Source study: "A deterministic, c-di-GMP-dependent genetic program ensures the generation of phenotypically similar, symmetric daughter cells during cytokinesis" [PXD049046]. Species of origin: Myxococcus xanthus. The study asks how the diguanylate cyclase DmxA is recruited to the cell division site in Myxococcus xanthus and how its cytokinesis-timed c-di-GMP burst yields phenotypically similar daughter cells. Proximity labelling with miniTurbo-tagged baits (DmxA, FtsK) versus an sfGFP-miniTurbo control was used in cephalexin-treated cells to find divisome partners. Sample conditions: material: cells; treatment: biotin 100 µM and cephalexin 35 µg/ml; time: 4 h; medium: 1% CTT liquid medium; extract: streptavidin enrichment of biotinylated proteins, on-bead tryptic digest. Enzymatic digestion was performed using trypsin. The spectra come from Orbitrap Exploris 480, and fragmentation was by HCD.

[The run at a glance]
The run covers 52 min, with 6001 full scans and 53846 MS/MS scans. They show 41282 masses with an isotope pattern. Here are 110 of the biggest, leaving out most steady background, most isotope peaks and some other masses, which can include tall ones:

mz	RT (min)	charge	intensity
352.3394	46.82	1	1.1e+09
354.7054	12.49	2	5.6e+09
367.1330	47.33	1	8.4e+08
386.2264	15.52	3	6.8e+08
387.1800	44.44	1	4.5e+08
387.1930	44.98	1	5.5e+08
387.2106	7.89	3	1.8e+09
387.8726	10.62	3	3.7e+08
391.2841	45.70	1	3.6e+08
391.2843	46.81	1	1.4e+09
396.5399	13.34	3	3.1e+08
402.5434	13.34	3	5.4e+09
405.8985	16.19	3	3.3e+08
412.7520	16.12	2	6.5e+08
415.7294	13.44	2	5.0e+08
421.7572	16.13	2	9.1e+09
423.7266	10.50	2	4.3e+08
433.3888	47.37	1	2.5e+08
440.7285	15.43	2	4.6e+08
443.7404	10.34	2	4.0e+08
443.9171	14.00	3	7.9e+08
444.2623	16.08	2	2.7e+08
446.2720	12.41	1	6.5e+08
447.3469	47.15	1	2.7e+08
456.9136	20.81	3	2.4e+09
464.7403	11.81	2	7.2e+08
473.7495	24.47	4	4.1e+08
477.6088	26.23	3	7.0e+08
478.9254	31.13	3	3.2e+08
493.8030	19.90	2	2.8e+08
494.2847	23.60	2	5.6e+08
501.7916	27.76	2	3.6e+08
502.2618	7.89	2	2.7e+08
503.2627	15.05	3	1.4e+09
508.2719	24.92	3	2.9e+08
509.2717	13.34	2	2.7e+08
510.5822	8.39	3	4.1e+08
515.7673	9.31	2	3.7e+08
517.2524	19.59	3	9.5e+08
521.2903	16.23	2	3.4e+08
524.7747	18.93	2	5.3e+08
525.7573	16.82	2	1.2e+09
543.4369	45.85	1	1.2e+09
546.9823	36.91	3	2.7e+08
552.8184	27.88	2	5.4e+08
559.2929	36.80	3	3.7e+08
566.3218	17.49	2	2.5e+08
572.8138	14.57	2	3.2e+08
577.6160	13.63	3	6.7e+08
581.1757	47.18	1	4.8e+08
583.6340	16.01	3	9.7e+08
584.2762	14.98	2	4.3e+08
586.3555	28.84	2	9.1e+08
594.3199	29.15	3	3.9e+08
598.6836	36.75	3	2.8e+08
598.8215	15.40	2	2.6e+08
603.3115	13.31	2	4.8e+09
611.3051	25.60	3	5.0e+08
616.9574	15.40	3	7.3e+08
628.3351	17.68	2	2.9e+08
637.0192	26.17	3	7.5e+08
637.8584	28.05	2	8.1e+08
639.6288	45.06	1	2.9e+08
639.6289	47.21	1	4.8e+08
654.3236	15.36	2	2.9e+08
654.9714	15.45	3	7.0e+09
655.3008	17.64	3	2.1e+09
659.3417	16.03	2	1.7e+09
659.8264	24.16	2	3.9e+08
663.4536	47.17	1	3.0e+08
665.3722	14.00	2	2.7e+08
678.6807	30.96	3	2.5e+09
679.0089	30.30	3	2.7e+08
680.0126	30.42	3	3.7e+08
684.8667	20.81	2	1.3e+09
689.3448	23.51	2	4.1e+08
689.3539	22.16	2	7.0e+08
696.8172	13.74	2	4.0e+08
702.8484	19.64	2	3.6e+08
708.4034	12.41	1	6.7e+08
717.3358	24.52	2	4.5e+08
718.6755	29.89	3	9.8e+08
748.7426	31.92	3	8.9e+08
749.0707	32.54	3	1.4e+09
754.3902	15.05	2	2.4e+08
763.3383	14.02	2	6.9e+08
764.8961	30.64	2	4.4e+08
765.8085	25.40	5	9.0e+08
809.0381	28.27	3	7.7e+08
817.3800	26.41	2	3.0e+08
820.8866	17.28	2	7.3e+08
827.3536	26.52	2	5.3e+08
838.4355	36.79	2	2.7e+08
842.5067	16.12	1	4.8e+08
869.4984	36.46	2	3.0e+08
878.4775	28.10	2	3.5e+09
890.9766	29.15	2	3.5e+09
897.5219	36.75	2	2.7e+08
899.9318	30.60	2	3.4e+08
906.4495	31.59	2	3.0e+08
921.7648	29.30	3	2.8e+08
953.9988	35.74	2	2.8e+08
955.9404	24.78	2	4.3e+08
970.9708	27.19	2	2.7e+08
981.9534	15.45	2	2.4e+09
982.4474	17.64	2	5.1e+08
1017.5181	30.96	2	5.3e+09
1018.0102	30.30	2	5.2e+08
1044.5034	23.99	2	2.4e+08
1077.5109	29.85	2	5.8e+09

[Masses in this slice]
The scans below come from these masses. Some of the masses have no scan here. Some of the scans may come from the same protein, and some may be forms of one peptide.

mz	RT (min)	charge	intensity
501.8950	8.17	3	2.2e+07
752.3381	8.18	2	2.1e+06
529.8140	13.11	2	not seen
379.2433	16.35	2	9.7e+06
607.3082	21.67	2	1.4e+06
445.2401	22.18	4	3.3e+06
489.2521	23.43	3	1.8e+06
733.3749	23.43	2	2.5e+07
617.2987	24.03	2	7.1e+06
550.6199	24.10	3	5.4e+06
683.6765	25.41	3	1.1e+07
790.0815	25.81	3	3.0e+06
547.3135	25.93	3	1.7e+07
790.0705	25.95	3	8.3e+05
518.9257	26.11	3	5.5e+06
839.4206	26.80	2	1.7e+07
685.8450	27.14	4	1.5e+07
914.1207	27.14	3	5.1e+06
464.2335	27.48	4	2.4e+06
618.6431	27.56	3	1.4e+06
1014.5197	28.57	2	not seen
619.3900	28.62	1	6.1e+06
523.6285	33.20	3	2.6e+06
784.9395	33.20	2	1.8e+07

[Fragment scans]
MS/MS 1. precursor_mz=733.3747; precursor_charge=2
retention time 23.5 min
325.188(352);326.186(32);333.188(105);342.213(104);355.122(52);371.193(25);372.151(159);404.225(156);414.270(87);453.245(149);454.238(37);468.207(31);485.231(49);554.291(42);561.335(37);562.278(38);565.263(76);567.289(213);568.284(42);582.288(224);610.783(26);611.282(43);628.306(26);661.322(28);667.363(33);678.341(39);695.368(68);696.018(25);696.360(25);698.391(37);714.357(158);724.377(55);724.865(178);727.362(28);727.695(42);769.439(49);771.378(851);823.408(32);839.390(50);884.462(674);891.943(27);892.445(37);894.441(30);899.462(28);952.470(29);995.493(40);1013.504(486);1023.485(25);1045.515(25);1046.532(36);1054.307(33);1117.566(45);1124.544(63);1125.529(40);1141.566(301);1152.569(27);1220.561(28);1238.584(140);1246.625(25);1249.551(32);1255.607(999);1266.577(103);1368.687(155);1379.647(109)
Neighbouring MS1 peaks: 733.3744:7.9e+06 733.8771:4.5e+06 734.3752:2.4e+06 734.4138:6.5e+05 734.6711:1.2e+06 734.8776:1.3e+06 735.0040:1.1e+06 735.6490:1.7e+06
Peak assignments:
y11 1255.607
y7 771.378
y8 884.462
y9 1013.504
b3 325.188
y10 1141.566
b5 582.288
y5 567.289
prec-NH3++ 724.865
int. NQE 372.151
y6 714.357
y4 404.225
y12 1368.687
b4 453.245
y11-NH3 1238.584
y3 333.188
b5-NH3 565.263
b6 695.368
y10-NH3 1124.544
prec-H2O++ 724.377
a5 554.291
y9-H2O 995.493
b6-NH3 678.341
y10-H2O++ 562.278
b8 899.462
y11++ 628.306
int. QEL 371.193
Sequence: PINQELGFYATGR (confident)
Source protein: Small ribosomal subunit protein uS9 (rpsI, Q1DAU4)
Likely interfering peptide: LSSQHSQALEANYAHFPGLK (3+), giving y4 414.270, y5 561.335, y7 769.439, b11 1152.569, y11 1246.625

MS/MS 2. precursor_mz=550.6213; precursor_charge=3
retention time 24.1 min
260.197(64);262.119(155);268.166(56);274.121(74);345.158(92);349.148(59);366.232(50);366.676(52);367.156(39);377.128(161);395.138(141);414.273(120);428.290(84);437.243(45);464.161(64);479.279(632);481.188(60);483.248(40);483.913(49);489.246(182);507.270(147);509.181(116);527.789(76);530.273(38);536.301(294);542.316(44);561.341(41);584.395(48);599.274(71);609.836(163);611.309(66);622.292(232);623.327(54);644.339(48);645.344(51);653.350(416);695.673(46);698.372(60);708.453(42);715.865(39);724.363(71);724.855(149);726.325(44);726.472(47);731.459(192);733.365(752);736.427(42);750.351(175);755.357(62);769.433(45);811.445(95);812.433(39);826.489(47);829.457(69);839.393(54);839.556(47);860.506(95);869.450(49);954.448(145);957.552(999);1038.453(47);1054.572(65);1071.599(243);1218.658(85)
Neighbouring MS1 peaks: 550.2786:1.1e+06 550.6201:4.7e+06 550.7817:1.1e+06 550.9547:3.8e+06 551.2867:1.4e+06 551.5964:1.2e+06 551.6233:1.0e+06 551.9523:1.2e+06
Peak assignments:
y8 957.552
y12++ 733.365
y8++ 479.279
y11++ 653.350
y9++ 536.301
y9 1071.599
y6 731.459
y12+++ 489.246
y10++ 609.836
int. C[Carbamidomethyl]SF-H2O 377.128
int. FN 262.119
y12-NH3++ 724.855
int. C[Carbamidomethyl]SF 395.138
int. C[Carbamidomethyl]SFN 509.181
y7 860.506
b3 345.158
y10 1218.658
y4 428.290
y9-NH3++ 527.789
int. LC[Carbamidomethyl] 274.121
y12-H2O++ 724.363
y9-NH3 1054.572
y2 260.197
y6++ 366.232
y11-H2O++ 644.339
y5 584.395
int. PEFR 530.273
Sequence: ALC[Carbamidomethyl]SFNPEFRPALK (confident)
Source protein: Small ribosomal subunit protein uS9 (rpsI, Q1DAU4)
Likely interfering peptide: ESVDPAVGFQDFQGR (3+), giving y4 507.270, y5 622.292, y6 750.351, b8 755.357, y8 954.448

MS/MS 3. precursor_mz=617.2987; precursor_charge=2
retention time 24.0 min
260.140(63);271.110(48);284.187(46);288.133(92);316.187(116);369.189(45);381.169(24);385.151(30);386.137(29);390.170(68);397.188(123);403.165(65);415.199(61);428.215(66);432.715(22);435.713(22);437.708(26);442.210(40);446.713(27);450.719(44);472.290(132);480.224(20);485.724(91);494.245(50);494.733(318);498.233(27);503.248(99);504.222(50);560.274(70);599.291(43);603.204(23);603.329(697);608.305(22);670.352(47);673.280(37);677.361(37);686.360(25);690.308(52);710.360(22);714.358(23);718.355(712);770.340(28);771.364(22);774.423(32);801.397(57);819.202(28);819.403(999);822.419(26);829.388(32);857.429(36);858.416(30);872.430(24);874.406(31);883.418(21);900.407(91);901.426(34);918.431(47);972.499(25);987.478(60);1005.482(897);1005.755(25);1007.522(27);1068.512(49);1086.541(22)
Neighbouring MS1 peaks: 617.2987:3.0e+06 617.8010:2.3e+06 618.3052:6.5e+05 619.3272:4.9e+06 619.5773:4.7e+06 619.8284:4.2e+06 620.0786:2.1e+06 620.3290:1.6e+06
Peak assignments:
y7 819.403
y8 1005.482
y6 718.355
y5 603.329
y8-NH3++ 494.733
y4 472.290
b3-H2O 397.188
y3 316.187
y8++ 503.248
int. WT 288.133
b7-H2O 900.407
int. WTD 403.165
int. WT-CO 260.140
b3 415.199
y8-H2O 987.478
y7-H2O 801.397
int. TDMR 504.222
y8-H2O++ 494.245
int. WTD-H2O 385.151
b4-H2O 498.233
y9-H2O 1086.541
prec-H2O++ 608.305
Sequence: EVWTDMRPLS (confident)
Source protein: MbtH-like domain protein (MXAN_3118, Q1D7Q2)

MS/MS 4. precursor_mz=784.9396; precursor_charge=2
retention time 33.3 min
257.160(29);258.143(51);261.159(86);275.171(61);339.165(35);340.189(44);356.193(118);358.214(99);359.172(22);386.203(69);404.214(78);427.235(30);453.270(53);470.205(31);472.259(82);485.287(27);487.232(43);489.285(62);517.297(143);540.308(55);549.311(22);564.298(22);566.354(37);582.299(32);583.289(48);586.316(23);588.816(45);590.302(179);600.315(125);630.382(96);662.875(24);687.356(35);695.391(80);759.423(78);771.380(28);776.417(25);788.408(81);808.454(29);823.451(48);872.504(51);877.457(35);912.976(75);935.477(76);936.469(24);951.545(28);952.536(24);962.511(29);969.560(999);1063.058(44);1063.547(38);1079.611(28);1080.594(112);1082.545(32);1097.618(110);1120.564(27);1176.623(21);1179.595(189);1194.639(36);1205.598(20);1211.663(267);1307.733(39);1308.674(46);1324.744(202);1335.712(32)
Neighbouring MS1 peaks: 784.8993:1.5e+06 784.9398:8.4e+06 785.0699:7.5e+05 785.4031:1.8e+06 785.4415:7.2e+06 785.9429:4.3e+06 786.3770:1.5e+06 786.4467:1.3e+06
Peak assignments:
y8 969.560
y10 1211.663
y11 1324.744
y4 517.297
b5 600.315
int. LNQ 356.193
y9-NH3 1080.594
y9 1097.618
b3 358.214
y5 630.382
b4 472.259
y3 404.214
y6 759.423
y3-H2O 386.203
y2 275.171
y9-H2O++ 540.308
int. PLEI 453.270
y7 872.504
y2-NH3 258.143
b5-NH3 583.289
int. PLEIL 566.354
y10-NH3 1194.639
y2-H2O 257.160
y9-H2O 1079.611
y8-H2O 951.545
y8++ 485.287
prec-NH3++ 776.417
y11++ 662.875
y8-NH3 952.536
y9++ 549.311
Sequence: MILNQPLEILEQK (confident)
Source protein: Small ribosomal subunit protein uS9 (rpsI, Q1DAU4)

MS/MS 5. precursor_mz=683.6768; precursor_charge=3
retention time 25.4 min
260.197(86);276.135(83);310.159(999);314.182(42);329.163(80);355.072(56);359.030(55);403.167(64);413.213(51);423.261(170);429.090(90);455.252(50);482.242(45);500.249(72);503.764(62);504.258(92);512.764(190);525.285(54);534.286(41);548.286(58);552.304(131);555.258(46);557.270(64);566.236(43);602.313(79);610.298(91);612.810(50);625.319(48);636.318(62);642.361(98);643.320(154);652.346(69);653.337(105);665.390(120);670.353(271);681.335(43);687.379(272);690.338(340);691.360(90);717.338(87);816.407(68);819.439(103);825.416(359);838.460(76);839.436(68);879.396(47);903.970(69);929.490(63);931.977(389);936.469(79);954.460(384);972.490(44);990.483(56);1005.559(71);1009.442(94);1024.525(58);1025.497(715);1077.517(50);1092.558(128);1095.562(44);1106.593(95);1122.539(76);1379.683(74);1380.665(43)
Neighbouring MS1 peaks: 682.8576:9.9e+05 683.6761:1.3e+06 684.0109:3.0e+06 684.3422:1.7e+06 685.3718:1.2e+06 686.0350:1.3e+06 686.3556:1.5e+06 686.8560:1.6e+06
Peak assignments:
y8 1025.497
y14++ 931.977
y7 954.460
y6 825.416
y9++ 690.338
b7 670.353
b8++ 512.764
y3 423.261
y4 552.304
y5 665.390
a7 642.361
b8-NH3++ 504.258
y2 260.197
y9 1379.683
b5 500.249
b7-H2O 652.346
int. EC[Carbamidomethyl]L 403.167
b6 557.270
b8-H2O++ 503.764
b8 1024.525
b9++ 548.286
int. GLK[Biotin] 525.285
y6++ 413.213
b10++ 612.810
int. K[Biotin]AE 555.258
b5-H2O 482.242
b9 1095.562
y9-H2O++ 681.335
int. GKQ 314.182
y4-H2O 534.286
Sequence: DAGKQGLK[Biotin]AEC[Carbamidomethyl]LEYIK (probable)
Source protein: MbtH-like domain protein (MXAN_3118, Q1D7Q2)

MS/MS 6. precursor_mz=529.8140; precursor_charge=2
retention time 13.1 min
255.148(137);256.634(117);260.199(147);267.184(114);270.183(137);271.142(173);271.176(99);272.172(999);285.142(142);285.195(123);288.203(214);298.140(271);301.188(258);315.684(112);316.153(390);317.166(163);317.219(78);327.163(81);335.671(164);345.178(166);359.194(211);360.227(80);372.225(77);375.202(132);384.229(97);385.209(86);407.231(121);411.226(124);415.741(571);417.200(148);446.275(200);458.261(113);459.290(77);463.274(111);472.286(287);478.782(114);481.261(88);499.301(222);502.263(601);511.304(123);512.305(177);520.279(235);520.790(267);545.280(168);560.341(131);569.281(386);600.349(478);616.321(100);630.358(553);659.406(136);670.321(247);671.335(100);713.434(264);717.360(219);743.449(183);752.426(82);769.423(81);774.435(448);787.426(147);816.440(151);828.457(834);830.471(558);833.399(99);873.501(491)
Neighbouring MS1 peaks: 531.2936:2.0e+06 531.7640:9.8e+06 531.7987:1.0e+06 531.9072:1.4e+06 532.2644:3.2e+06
Peak assignments:
y8 873.501
y7 774.435
y6 659.406
y5 560.341
b3 285.195
b8++ 407.231
b3-H2O 267.184
y3 360.227
y4 459.290
Sequence: GKVDVTVNVK (probable)
Source protein: Small ribosomal subunit protein uS9 (rpsI, Q1DAU4)
Likely interfering peptide: DLSLKTEPR (2+), giving y2 272.172, b3 316.153, y4 502.263, y5 630.358, y7 830.471

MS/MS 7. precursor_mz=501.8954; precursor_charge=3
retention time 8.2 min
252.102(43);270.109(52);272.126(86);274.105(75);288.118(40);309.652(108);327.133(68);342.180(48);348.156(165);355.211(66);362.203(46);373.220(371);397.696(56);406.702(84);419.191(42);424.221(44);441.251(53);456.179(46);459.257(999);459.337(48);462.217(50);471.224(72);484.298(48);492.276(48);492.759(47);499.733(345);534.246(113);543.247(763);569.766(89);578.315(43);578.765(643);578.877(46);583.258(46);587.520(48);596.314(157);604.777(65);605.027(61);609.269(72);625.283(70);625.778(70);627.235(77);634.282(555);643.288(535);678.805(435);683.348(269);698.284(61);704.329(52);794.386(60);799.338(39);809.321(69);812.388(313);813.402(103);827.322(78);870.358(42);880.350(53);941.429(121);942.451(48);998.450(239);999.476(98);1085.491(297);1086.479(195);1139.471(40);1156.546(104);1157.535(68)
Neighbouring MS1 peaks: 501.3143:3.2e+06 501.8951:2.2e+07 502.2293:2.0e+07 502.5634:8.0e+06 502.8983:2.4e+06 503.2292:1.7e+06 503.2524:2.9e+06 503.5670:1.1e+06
Peak assignments:
y4 459.257
y10++ 543.247
y11++ 578.765
y12-H2O++ 634.282
y12++ 643.288
y13++ 678.805
y9++ 499.733
y7 812.388
y10 1085.491
y6 683.348
y9 998.450
b3 348.156
y5 596.314
y8 941.429
y10-H2O++ 534.246
y11-H2O++ 569.766
int. AEA 272.126
y7++ 406.702
int. SGE 274.105
y8++ 471.224
y7-H2O 794.386
y7-H2O++ 397.696
y4-H2O 441.251
int. EAS-H2O 270.109
y8-H2O++ 462.217
y6++ 342.180
y3 362.203
y5-H2O 578.315
b4 419.191
int. EAS 288.118
Sequence: FAEASGEESHPQSK (confident)
Source protein: Chaperone protein DnaJ (dnaJ, A0AAE6FVR3)

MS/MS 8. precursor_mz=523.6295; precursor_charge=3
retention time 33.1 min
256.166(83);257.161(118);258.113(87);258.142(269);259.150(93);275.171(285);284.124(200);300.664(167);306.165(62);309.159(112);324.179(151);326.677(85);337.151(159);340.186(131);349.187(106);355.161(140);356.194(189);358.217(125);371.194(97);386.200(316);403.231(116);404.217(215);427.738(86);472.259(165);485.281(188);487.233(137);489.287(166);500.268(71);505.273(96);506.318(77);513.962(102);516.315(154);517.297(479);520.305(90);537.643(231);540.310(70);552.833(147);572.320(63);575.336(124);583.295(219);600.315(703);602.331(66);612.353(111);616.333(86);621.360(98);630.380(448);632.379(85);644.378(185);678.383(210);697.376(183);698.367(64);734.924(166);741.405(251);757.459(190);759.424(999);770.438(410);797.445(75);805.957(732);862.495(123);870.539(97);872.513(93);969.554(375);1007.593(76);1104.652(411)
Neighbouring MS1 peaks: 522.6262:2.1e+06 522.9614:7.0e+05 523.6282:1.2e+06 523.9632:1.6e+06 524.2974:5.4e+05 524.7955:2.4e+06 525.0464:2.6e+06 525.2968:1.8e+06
The same neutral mass as scan 4, in a different charge state and at about the same time. Shared peaks include scan 4's y2, y3, y4, y5, y6, y7, y8 and y8++.
Peak assignments:
y6 759.424
b5 600.315
y4 517.297
y5 630.380
y8 969.554
y3-H2O 386.200
y2 275.171
y2-NH3 258.142
y6-H2O 741.405
b5-NH3 583.295
y3 404.217
int. LNQ 356.194
y8++ 485.281
b6 697.376
b4 472.259
int. PLE 340.186
b3 358.217
y2-H2O 257.161
int. LEQ 371.194
y4++ 259.150
y7 872.513
y4-NH3 500.268
y9-H2O++ 540.310
a5 572.320
Sequence: MILNQPLEILEQK (confident)
Source protein: Small ribosomal subunit protein uS9 (rpsI, Q1DAU4)

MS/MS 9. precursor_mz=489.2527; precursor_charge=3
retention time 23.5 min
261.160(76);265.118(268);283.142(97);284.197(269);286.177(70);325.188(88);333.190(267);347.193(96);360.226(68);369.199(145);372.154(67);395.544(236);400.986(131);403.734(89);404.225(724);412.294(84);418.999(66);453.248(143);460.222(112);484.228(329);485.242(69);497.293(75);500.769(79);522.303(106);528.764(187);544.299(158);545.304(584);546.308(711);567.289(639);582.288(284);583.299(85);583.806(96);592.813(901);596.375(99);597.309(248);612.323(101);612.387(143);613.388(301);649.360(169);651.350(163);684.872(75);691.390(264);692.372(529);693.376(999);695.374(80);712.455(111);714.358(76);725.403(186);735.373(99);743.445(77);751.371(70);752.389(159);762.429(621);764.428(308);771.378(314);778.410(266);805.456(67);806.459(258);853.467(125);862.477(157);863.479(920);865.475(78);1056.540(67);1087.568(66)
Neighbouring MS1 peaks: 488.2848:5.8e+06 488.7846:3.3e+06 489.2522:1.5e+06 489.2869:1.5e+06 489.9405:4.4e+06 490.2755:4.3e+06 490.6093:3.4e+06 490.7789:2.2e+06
The same neutral mass as scan 1, in a different charge state and at about the same time. Shared peaks include scan 1's b4, b5, b6, y3, y4, y5, y6 and y7.
Peak assignments:
y4 404.225
y5 567.289
y7 771.378
b5 582.288
y3 333.190
b7 752.389
b4 453.248
b7-NH3 735.373
b3 325.188
b6 695.374
y6 714.358
Sequence: PINQELGFYATGR (confident)
Source protein: Small ribosomal subunit protein uS9 (rpsI, Q1DAU4)
Likely interfering peptide: VALPSFQLDGHRK (3+), giving b3 284.197, y4 497.293, y5 612.323, y6 725.403, y7 853.467, y9 1087.568

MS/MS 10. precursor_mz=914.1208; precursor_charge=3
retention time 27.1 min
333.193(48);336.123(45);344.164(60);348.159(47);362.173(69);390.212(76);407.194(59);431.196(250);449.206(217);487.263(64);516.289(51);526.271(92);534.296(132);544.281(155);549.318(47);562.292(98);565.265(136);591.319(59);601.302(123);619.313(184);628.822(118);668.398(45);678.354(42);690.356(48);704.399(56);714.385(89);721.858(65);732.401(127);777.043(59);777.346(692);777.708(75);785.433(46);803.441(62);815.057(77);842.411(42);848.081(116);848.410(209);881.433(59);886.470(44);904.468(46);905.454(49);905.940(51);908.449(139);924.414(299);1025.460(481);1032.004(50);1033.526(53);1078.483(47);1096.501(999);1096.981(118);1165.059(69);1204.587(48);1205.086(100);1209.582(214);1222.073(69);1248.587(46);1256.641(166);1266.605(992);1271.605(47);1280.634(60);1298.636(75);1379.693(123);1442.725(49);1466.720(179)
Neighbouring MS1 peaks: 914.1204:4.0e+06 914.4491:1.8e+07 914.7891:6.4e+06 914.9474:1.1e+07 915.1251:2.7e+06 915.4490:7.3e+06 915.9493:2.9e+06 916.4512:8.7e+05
Peak assignments:
b12-H2O 1466.720
y11 1256.641
prec-NH3+++ 908.449
y11++ 628.822
b21++ isotope 1205.086
y20+++ 815.057
y3 390.212
b11 1298.636
y20++ 1222.073
y19++ 1165.059
y12++ 721.858
y8++ 487.263
b11-H2O 1280.634
y17++ 1032.004
y12 1442.725
y2 333.193
b21++ 1204.587
y21++ 1271.605
b5 549.318
b6 678.354
Sequence: VVVNHEEQYSIWPADRENALGWK (probable)
Source protein: MbtH-like domain protein (MXAN_3118, Q1D7Q2)
Likely interfering peptide: ITM[Oxidation]SLGIATFPDSAMEK (2+), giving b3 362.173, y3 407.194, b4 449.206, b5 562.292, y5 565.265, b6 619.313, y7 777.346, y8 924.414, y9 1025.460, y10 1096.501, y11 1209.582, y12 1266.605, y13 1379.693

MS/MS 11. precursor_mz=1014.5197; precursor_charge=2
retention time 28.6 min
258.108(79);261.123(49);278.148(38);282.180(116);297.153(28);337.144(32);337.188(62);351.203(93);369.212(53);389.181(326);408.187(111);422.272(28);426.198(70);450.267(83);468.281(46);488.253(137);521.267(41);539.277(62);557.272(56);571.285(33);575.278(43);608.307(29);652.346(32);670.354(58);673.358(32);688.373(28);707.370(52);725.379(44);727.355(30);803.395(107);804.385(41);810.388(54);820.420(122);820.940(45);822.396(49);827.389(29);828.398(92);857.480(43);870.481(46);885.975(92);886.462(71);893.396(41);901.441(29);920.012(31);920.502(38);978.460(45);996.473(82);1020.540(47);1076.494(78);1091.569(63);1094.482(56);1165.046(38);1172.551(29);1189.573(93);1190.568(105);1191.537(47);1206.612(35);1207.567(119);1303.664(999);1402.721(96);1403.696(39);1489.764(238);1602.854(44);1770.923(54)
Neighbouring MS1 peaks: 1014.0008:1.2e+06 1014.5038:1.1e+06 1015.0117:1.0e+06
Peak assignments:
y12 1303.664
y14 1489.764
int. PAL 282.180
b4-H2O 408.187
y11-NH3 isotope 1190.568
y13 1402.721
y11-NH3 1189.573
y17++ 885.975
b2 258.108
b4 426.198
y10 1091.569
b5 539.277
y17 1770.923
int. PALS 369.212
b7-H2O 707.370
y9 1020.540
int. PALSV 468.281
b7 725.379
y15 1602.854
y8 857.480
b5-H2O 521.267
y11 1206.612
b3-H2O 337.144
y6 673.358
y12++ 652.346
b6-H2O 608.307
int. QPA 297.153
Sequence: EQPALSVPDAYAIQEAGIR (confident)
Source protein: 4-oxalocrotonate decarboxylase-like protein (Q9KJP3)

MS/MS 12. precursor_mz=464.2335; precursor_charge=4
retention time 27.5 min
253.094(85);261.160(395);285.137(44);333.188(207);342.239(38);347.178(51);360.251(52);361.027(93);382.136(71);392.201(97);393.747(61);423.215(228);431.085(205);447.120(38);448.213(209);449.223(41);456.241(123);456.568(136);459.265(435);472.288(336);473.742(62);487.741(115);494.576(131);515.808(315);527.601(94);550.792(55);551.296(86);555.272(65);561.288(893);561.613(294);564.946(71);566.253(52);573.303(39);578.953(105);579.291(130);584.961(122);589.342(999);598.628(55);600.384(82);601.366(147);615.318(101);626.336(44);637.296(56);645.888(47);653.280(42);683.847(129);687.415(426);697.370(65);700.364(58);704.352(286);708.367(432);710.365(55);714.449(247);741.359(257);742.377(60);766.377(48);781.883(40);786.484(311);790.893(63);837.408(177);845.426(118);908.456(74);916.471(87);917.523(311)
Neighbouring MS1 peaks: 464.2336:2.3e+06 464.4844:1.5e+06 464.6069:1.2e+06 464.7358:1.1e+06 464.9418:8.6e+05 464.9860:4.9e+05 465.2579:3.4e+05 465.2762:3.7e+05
Peak assignments:
y6 708.367
y13++ 741.359
y7++ 423.215
y4 448.213
y3 333.188
y13+++ 494.576
y12++ 683.847
y16+++ 584.961
y7 845.426
y11++ 615.318
y14+++ 527.601
y8 916.471
int. DHE 382.136
y14++ 790.893
y10++ 550.792
y14-H2O++ 781.883
Sequence: TATVDHEALAHFLDSAR (confident)
Source protein: 4-oxalocrotonate decarboxylase-like protein (Q9KJP3)
Likely interfering peptide: TIFLMVSKPLSR (3+), giving y4 472.288, y5 600.384, y6 687.415, y7 786.484, y8 917.523

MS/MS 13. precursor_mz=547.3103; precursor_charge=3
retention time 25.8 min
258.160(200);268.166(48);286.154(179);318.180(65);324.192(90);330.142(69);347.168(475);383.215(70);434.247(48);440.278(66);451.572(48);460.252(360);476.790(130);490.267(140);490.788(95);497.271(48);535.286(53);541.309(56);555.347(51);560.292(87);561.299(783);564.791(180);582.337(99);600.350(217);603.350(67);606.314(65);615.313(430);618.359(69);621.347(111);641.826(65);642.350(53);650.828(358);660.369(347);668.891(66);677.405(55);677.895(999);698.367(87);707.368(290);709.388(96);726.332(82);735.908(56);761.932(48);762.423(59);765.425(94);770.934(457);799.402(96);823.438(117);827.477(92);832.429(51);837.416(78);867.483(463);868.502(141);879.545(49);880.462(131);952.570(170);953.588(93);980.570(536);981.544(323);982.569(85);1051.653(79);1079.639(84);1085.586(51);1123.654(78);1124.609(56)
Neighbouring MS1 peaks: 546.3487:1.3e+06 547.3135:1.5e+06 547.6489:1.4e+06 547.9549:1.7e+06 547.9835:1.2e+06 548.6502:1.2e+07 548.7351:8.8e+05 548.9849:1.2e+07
Peak assignments:
y13++ 677.895
y5 561.299
b9 980.570
y3 347.168
b8 867.483
y14++ 770.934
y4 460.252
y6 660.369
a2 258.160
b2 286.154
a9 952.570
y12++ 621.347
b11-NH3++ 582.337
b9++ 490.788
b10 1079.639
y3-NH3 330.142
y13-H2O++ 668.891
y14-NH3++ 762.423
prec-H2O+++ 541.309
b8++ 434.247
y14-H2O++ 761.932
Sequence: VWIRPGTGLVTIN[Deamidated]GR (likely)
Source protein: Small ribosomal subunit protein uS9 (rpsI, Q1DAU4), if the peptide is right

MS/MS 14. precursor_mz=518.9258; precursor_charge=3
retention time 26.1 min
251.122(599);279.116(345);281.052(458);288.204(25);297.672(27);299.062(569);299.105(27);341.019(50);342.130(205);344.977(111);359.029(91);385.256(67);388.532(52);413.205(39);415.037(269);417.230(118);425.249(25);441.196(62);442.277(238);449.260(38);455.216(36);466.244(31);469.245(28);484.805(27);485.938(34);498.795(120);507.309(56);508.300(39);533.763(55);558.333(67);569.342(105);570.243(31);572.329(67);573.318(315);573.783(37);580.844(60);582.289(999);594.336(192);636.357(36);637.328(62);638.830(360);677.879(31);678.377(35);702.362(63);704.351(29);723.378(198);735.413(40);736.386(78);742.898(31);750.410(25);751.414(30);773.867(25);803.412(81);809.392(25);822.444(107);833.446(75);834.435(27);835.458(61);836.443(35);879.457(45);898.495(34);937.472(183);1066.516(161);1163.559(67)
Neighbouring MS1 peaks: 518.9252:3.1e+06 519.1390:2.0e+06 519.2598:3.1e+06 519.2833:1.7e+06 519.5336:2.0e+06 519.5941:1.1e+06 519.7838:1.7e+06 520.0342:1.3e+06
Peak assignments:
y10++ 582.289
a2 251.122
y11++ 638.830
b2 279.116
int. PED 342.130
y6 723.378
y5 594.336
y8 937.472
y9 1066.516
y7 822.444
y10 1163.559
int. PEDV 441.196
y4 507.309
y9++ 533.763
int. LPED 455.216
int. PEDVE 570.243
y12++ 704.351
y8++ 469.245
y5++ 297.672
Sequence: FMLPEDVESGFRK (confident)
Source protein: Acetyltransferase, GNAT family (MXAN_2367, Q1D9T6)
Likely interfering peptide: IREAVKAEVFQTEMGPLR (4+), giving y2 288.204, y3 385.256, y4 442.277, b5 569.342, y5 573.318, y6 702.362, y7 803.412

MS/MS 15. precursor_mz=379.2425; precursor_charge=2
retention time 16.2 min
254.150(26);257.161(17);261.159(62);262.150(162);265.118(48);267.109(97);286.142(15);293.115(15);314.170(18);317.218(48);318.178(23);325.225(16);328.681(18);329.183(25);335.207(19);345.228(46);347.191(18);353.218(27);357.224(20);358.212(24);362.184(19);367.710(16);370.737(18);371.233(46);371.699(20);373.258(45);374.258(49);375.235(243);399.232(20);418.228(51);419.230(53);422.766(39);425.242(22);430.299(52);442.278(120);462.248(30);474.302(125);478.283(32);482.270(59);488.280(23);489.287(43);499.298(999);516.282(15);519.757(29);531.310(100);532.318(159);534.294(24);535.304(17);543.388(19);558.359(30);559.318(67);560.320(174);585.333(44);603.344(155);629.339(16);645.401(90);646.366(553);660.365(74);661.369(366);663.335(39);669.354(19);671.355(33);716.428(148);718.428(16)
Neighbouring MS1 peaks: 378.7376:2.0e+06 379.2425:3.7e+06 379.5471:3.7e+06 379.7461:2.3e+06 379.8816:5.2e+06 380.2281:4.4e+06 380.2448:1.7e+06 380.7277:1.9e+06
Peak assignments: no ion series assigned
Sequence: no confident match
Several fragments fit a peptide of similar m/z: YEKIEVLSR (3+), giving y2 262.150, b2 293.115, y3 375.235, y4 474.302, b4 534.294, y5 603.344, b5 663.335, y6 716.428

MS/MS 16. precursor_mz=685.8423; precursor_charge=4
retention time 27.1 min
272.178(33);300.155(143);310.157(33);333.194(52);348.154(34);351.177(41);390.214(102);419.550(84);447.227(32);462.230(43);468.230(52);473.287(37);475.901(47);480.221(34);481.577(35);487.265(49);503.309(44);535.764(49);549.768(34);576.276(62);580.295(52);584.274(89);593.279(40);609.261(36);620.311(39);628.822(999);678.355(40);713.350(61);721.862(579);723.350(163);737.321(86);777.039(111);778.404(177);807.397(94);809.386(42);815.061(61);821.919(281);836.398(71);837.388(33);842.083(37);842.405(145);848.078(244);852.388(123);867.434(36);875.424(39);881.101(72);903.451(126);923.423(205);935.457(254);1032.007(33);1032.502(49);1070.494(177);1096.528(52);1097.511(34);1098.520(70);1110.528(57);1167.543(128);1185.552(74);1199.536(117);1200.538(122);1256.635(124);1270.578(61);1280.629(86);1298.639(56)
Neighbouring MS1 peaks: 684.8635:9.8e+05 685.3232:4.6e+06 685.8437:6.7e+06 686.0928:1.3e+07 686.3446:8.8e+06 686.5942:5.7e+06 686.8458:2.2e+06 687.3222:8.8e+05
Same neutral mass as scan 10, at another charge and at about the same time. Shared peaks include scan 10's b11, y2, y3, y8++, y11, y11++, y12++ and y17++.
Peak assignments:
y11++ 628.822
y12++ 721.862
y14++ 821.919
b8 935.457
y21+++ 848.078
y13++ 778.404
b10-H2O 1167.543
y15++ 903.451
y11 1256.635
y19+++ 777.039
y3 390.214
b7 807.397
b10-H2O++ 584.274
b11-H2O 1280.629
y11+++ 419.550
b10 1185.552
y22+++ 881.101
b9 1098.520
y12-NH3++ 713.350
b19-H2O++ 1110.528
b11 1298.639
y2 333.194
b8++ 468.230
y18++ 1096.528
y10++ 580.295
y17++ isotope 1032.502
y8++ 487.265
int. VNH 351.177
b6 678.355
b10++ 593.279
y11-NH3++ 620.311
y12+++ 481.577
int. VNHE 480.221
b9++ 549.768
y17++ 1032.007
Sequence: VVVNHEEQYSIWPADRENALGWK (confident)
Source protein: MbtH-like domain protein (MXAN_3118, Q1D7Q2)

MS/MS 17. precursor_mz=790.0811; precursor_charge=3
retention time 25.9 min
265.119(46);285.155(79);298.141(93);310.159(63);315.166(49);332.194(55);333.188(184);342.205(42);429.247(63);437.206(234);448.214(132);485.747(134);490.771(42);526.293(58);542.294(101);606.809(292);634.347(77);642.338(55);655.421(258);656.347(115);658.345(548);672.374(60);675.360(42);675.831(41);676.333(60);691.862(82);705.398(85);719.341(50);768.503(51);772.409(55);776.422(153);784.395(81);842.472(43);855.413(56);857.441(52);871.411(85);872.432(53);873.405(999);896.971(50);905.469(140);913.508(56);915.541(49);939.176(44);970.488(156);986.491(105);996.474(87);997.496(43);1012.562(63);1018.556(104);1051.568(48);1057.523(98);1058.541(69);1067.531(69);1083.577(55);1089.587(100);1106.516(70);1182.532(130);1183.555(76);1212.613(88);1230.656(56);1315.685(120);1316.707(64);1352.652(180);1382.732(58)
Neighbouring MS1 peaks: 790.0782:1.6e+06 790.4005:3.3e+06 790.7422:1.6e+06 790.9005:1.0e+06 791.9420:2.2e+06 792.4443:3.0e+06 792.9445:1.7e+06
Peak assignments:
y9 873.405
b12++ 606.809
y9++ 437.206
y3 333.188
b10 970.488
b10++ 485.747
y4 448.214
b13++ 656.347
y10 986.491
b11++ 542.294
y11 1057.523
b12 1212.613
b9 871.411
b14++ 691.862
prec-NH3+++ 784.395
b5 429.247
b6 526.293
b14 1382.732
b11 1083.577
y7 719.341
int. EVI 342.205
Sequence: GSGKVPSEEVIEVAIPGGVDN[Deamidated]GTR (probable)
Source protein: Chaperone protein DnaJ (dnaJ, A0AAE6FVR3)

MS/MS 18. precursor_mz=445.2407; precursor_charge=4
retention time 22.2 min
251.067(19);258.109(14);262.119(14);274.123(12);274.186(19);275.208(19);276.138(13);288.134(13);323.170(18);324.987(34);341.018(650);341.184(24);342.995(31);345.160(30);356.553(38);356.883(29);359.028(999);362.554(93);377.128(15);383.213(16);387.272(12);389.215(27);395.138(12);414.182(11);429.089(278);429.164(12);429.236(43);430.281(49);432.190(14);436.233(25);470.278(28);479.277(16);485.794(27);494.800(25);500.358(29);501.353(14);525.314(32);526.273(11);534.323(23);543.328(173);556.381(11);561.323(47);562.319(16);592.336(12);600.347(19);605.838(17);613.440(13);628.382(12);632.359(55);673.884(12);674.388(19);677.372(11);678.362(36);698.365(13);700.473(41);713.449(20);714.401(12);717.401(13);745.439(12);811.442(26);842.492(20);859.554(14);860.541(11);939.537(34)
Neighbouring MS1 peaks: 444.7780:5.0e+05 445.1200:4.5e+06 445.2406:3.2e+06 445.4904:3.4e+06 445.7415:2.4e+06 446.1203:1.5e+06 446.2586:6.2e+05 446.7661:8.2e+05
Against scan 2, the neutral mass is about 128.09 Da heavier. Recurring here: scan 2's b3. Shifted by that mass, divided by the ion's charge: that scan's y4 to 556.381 (y5 here), y6 to 859.554 (y7 here), y6++ to 430.281 (y7++ here), y8++ to 543.328 (y9++ here), y9++ to 600.347 (y10++ here).
Peak assignments:
y9++ 543.328
y9+++ 362.554
y7++ 430.281
b3 345.160
y8-H2O++ 485.794
y8++ 494.800
y9-H2O++ 534.323
y2 275.208
y10++ 600.347
y11++ isotope 674.388
b4 432.190
y7 859.554
y12++ 717.401
y11++ 673.884
b4-H2O 414.182
y5 556.381
Sequence: ALC[Carbamidomethyl]SFNPEFRPALKK (confident)
Source protein: Small ribosomal subunit protein uS9 (rpsI, Q1DAU4)
Likely interfering peptide: TSSILVLR (2+), giving y3 387.272, y4 500.358, y5 613.440, y6 700.473

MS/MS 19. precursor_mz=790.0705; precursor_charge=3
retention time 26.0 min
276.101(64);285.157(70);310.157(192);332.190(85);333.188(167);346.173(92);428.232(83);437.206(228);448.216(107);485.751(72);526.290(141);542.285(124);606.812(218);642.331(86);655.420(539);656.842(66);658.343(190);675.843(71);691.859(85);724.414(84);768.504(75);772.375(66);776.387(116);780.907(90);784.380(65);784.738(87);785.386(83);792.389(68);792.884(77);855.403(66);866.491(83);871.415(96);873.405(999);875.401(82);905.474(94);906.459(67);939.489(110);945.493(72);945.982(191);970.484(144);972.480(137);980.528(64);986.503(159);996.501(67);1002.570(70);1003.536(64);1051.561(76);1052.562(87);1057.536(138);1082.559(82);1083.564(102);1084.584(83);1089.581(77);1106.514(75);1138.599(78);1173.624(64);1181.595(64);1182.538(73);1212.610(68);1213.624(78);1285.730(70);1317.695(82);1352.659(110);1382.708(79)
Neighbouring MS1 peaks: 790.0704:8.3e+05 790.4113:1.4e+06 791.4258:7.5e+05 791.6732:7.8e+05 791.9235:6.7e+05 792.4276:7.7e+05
Same precursor as scan 17 and at about the same time. Recurring here: that scan's b14, b14++, y3, y4, y9, y9++, y10 and y11.
Peak assignments:
y9 873.405
y9++ 437.206
b12++ 606.812
y3 333.188
y10 986.503
b10 970.484
b6 526.290
y11 1057.536
b11++ 542.285
y4 448.216
b11 1083.564
b9 871.415
b14++ 691.859
b14 1382.708
b12 isotope 1213.624
y12-H2O 1138.599
b10++ 485.751
b12 1212.610
y9-H2O 855.403
prec-NH3+++ 784.380
Sequence: GSGKVPSEEVIEVAIPGGVDN[Deamidated]GTR (probable)
Source protein: Chaperone protein DnaJ (dnaJ, A0AAE6FVR3)

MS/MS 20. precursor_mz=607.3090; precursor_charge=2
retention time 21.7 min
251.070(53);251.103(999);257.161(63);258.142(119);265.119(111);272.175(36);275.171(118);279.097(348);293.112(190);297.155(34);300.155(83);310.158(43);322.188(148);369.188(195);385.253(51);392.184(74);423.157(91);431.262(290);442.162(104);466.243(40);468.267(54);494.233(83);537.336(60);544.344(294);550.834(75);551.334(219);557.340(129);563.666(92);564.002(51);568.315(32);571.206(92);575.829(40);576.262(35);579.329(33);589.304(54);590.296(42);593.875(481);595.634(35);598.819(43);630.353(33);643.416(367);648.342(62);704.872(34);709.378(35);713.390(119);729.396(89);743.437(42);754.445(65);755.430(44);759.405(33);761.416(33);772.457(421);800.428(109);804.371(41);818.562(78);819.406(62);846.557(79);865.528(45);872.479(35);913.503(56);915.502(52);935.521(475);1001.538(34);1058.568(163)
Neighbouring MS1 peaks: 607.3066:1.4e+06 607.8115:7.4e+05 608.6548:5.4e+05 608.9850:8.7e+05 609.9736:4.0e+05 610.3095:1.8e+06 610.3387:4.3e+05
Peak assignments:
a2 251.103
y8 935.521
y7 772.457
y6 643.416
b2 279.097
y5 544.344
y4 431.262
int. YE 293.112
y2-NH3 258.142
y2 275.171
int. YE-CO 265.119
b3 442.162
b4 571.206
int. YEV 392.184
y7-H2O 754.445
y2-H2O 257.161
y8++ 468.267
y7-NH3 755.430
Sequence: DYYEVLGVQK (confident)
Source protein: Chaperone protein DnaJ (dnaJ, A0AAE6FVR3)

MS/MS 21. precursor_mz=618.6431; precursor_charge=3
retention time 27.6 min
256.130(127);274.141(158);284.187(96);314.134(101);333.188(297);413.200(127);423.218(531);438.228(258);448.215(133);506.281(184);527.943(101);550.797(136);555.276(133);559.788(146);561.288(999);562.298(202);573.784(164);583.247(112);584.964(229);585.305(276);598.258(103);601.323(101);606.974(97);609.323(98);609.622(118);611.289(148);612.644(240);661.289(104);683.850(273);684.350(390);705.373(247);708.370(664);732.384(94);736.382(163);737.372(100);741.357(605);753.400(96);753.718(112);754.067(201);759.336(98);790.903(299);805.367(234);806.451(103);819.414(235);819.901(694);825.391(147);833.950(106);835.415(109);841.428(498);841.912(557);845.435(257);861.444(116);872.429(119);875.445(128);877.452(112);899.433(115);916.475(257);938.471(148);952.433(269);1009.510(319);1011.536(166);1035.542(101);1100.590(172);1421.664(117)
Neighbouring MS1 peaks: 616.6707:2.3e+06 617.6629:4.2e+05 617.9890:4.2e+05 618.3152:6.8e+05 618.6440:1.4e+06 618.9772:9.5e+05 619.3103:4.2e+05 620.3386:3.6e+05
Same neutral mass as scan 12, at another charge and at about the same time. Recurring here: that scan's y7, y7++, y8, y10++, y12++, y13++, y14++ and y16+++.
Peak assignments:
y15+++ 561.288
y6 708.370
y13++ 741.357
y7++ 423.218
y15++ 841.428
y12++ isotope 684.350
b10 1009.510
y14++ 790.903
y3 333.188
y12++ 683.850
y7 845.435
y8 916.475
prec-H2O+++ 612.644
y16+++ 584.964
y9-H2O++ 506.281
y10 1100.590
y9-H2O 1011.536
b11++ 573.784
b3 274.141
b9 938.471
b8 825.391
y10++ 550.797
y4 448.215
b8++ 413.200
b3-H2O 256.130
y8-NH3 899.433
Sequence: TATVDHEALAHFLDSAR (confident)
Source protein: 4-oxalocrotonate decarboxylase-like protein (Q9KJP3)

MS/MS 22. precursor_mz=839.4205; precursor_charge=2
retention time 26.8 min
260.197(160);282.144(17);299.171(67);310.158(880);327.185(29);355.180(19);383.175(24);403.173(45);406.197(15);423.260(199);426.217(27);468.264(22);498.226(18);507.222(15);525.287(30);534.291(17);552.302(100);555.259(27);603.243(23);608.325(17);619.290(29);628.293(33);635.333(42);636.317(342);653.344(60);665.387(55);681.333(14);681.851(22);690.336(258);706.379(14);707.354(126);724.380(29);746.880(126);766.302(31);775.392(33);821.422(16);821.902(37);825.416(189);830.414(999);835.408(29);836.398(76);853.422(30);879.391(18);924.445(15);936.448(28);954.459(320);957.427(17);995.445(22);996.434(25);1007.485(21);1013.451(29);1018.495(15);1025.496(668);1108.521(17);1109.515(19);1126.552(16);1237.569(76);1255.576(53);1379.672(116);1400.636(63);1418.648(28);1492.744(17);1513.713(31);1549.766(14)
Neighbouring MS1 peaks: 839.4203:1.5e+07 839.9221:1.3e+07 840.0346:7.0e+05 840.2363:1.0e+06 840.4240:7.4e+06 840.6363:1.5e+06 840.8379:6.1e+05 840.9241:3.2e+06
Compared with scan 5, the neutral mass is about 371.18 Da lighter. The peaks in common include that scan's y3, y4, y5, y6, y7, y8, y9 and y9++. Moved by the same mass: scan 5's b7 to 299.171 (b3 here), b8 to 653.344 (b4 here), b9 to 724.380 (b5 here).
Peak assignments:
prec-H2O++ 830.414
y8 1025.496
b4-NH3 636.317
y7 954.459
y9++ 690.336
y3 423.260
y6 825.416
y2 260.197
b5-NH3 707.354
y10++ 746.880
y9 1379.672
y4 552.302
b6-NH3 836.398
b9-H2O 1237.569
b3 299.171
b10-H2O 1400.636
b4 653.344
y5 665.387
b9 1255.576
b4-H2O 635.333
b9++ 628.293
y11++ 775.392
b11-H2O 1513.713
b6 853.422
int. GLK[Biotin] 525.287
b6-H2O 835.408
b9-H2O++ 619.290
b7 1013.451
b5 724.380
y7-H2O 936.448
b10 1418.648
int. K[Biotin]A 426.217
b8-NH3++ 555.259
b7-NH3 996.434
b7-H2O 995.445
int. LK[Biotin] 468.264
y8-H2O 1007.485
b8-NH3 1109.515
b7-H2O++ 498.226
b3-NH3 282.144
y10 1492.744
b8-H2O 1108.521
y4-H2O 534.291
int. LEY 406.197
y11 1549.766
y9-H2O++ 681.333
Sequence: QGLK[Biotin]AEC[Carbamidomethyl]LEYIK (probable)
Source protein: MbtH-like domain protein (MXAN_3118, Q1D7Q2)

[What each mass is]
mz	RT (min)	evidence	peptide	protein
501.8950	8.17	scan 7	FAEASGEESHPQSK	dnaJ
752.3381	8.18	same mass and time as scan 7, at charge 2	FAEASGEESHPQSK	dnaJ
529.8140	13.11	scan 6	GKVDVTVNVK	rpsI
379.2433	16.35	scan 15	unknown	-
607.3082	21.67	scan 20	DYYEVLGVQK	dnaJ
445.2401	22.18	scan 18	ALC[Carbamidomethyl]SFNPEFRPALKK	rpsI
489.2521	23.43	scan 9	PINQELGFYATGR	rpsI
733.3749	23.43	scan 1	PINQELGFYATGR	rpsI
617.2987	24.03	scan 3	EVWTDMRPLS	MbtH-like domain protein (Q1D7Q2)
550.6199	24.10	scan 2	ALC[Carbamidomethyl]SFNPEFRPALK	rpsI
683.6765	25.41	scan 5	DAGKQGLK[Biotin]AEC[Carbamidomethyl]LEYIK	MbtH-like domain protein (Q1D7Q2)
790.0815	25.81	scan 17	GSGKVPSEEVIEVAIPGGVDN[Deamidated]GTR	dnaJ
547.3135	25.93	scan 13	VWIRPGTGLVTIN[Deamidated]GR (uncertain)	rpsI, if the peptide is right
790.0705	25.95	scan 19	GSGKVPSEEVIEVAIPGGVDN[Deamidated]GTR	dnaJ
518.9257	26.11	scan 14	FMLPEDVESGFRK	Acetyltransferase, GNAT family (Q1D9T6)
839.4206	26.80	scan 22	QGLK[Biotin]AEC[Carbamidomethyl]LEYIK	MbtH-like domain protein (Q1D7Q2)
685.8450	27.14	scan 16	VVVNHEEQYSIWPADRENALGWK	MbtH-like domain protein (Q1D7Q2)
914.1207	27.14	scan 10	VVVNHEEQYSIWPADRENALGWK	MbtH-like domain protein (Q1D7Q2)
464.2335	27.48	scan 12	TATVDHEALAHFLDSAR	4-oxalocrotonate decarboxylase-like protein (Q9KJP3)
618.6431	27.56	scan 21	TATVDHEALAHFLDSAR	4-oxalocrotonate decarboxylase-like protein (Q9KJP3)
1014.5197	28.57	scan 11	EQPALSVPDAYAIQEAGIR	4-oxalocrotonate decarboxylase-like protein (Q9KJP3)
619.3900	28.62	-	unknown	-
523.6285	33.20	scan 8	MILNQPLEILEQK	rpsI
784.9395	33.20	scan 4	MILNQPLEILEQK	rpsI

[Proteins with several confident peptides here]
- Scans 1, 2, 4, 6, 8, 9 and 18: 5 peptides of Small ribosomal subunit protein uS9 (rpsI, Q1DAU4). These scans cover residues 2-14, 49-71 and 89-103 of its 133 residues. Scan 13 may belong here too.
- Scans 3, 5, 10, 16 and 22: 4 peptides of MbtH-like domain protein (MXAN_3118, Q1D7Q2). These scans cover residues 13-61 of its 71 residues.
- Scans 7, 17, 19 and 20: 3 peptides of Chaperone protein DnaJ (dnaJ, A0AAE6FVR3). These scans cover residues 10-19, 209-232 and 351-364 of its 375 residues.
- Scans 11, 12 and 21: 2 peptides of 4-oxalocrotonate decarboxylase-like protein (Q9KJP3). These scans cover residues 2-18 and 30-48 of its 261 residues.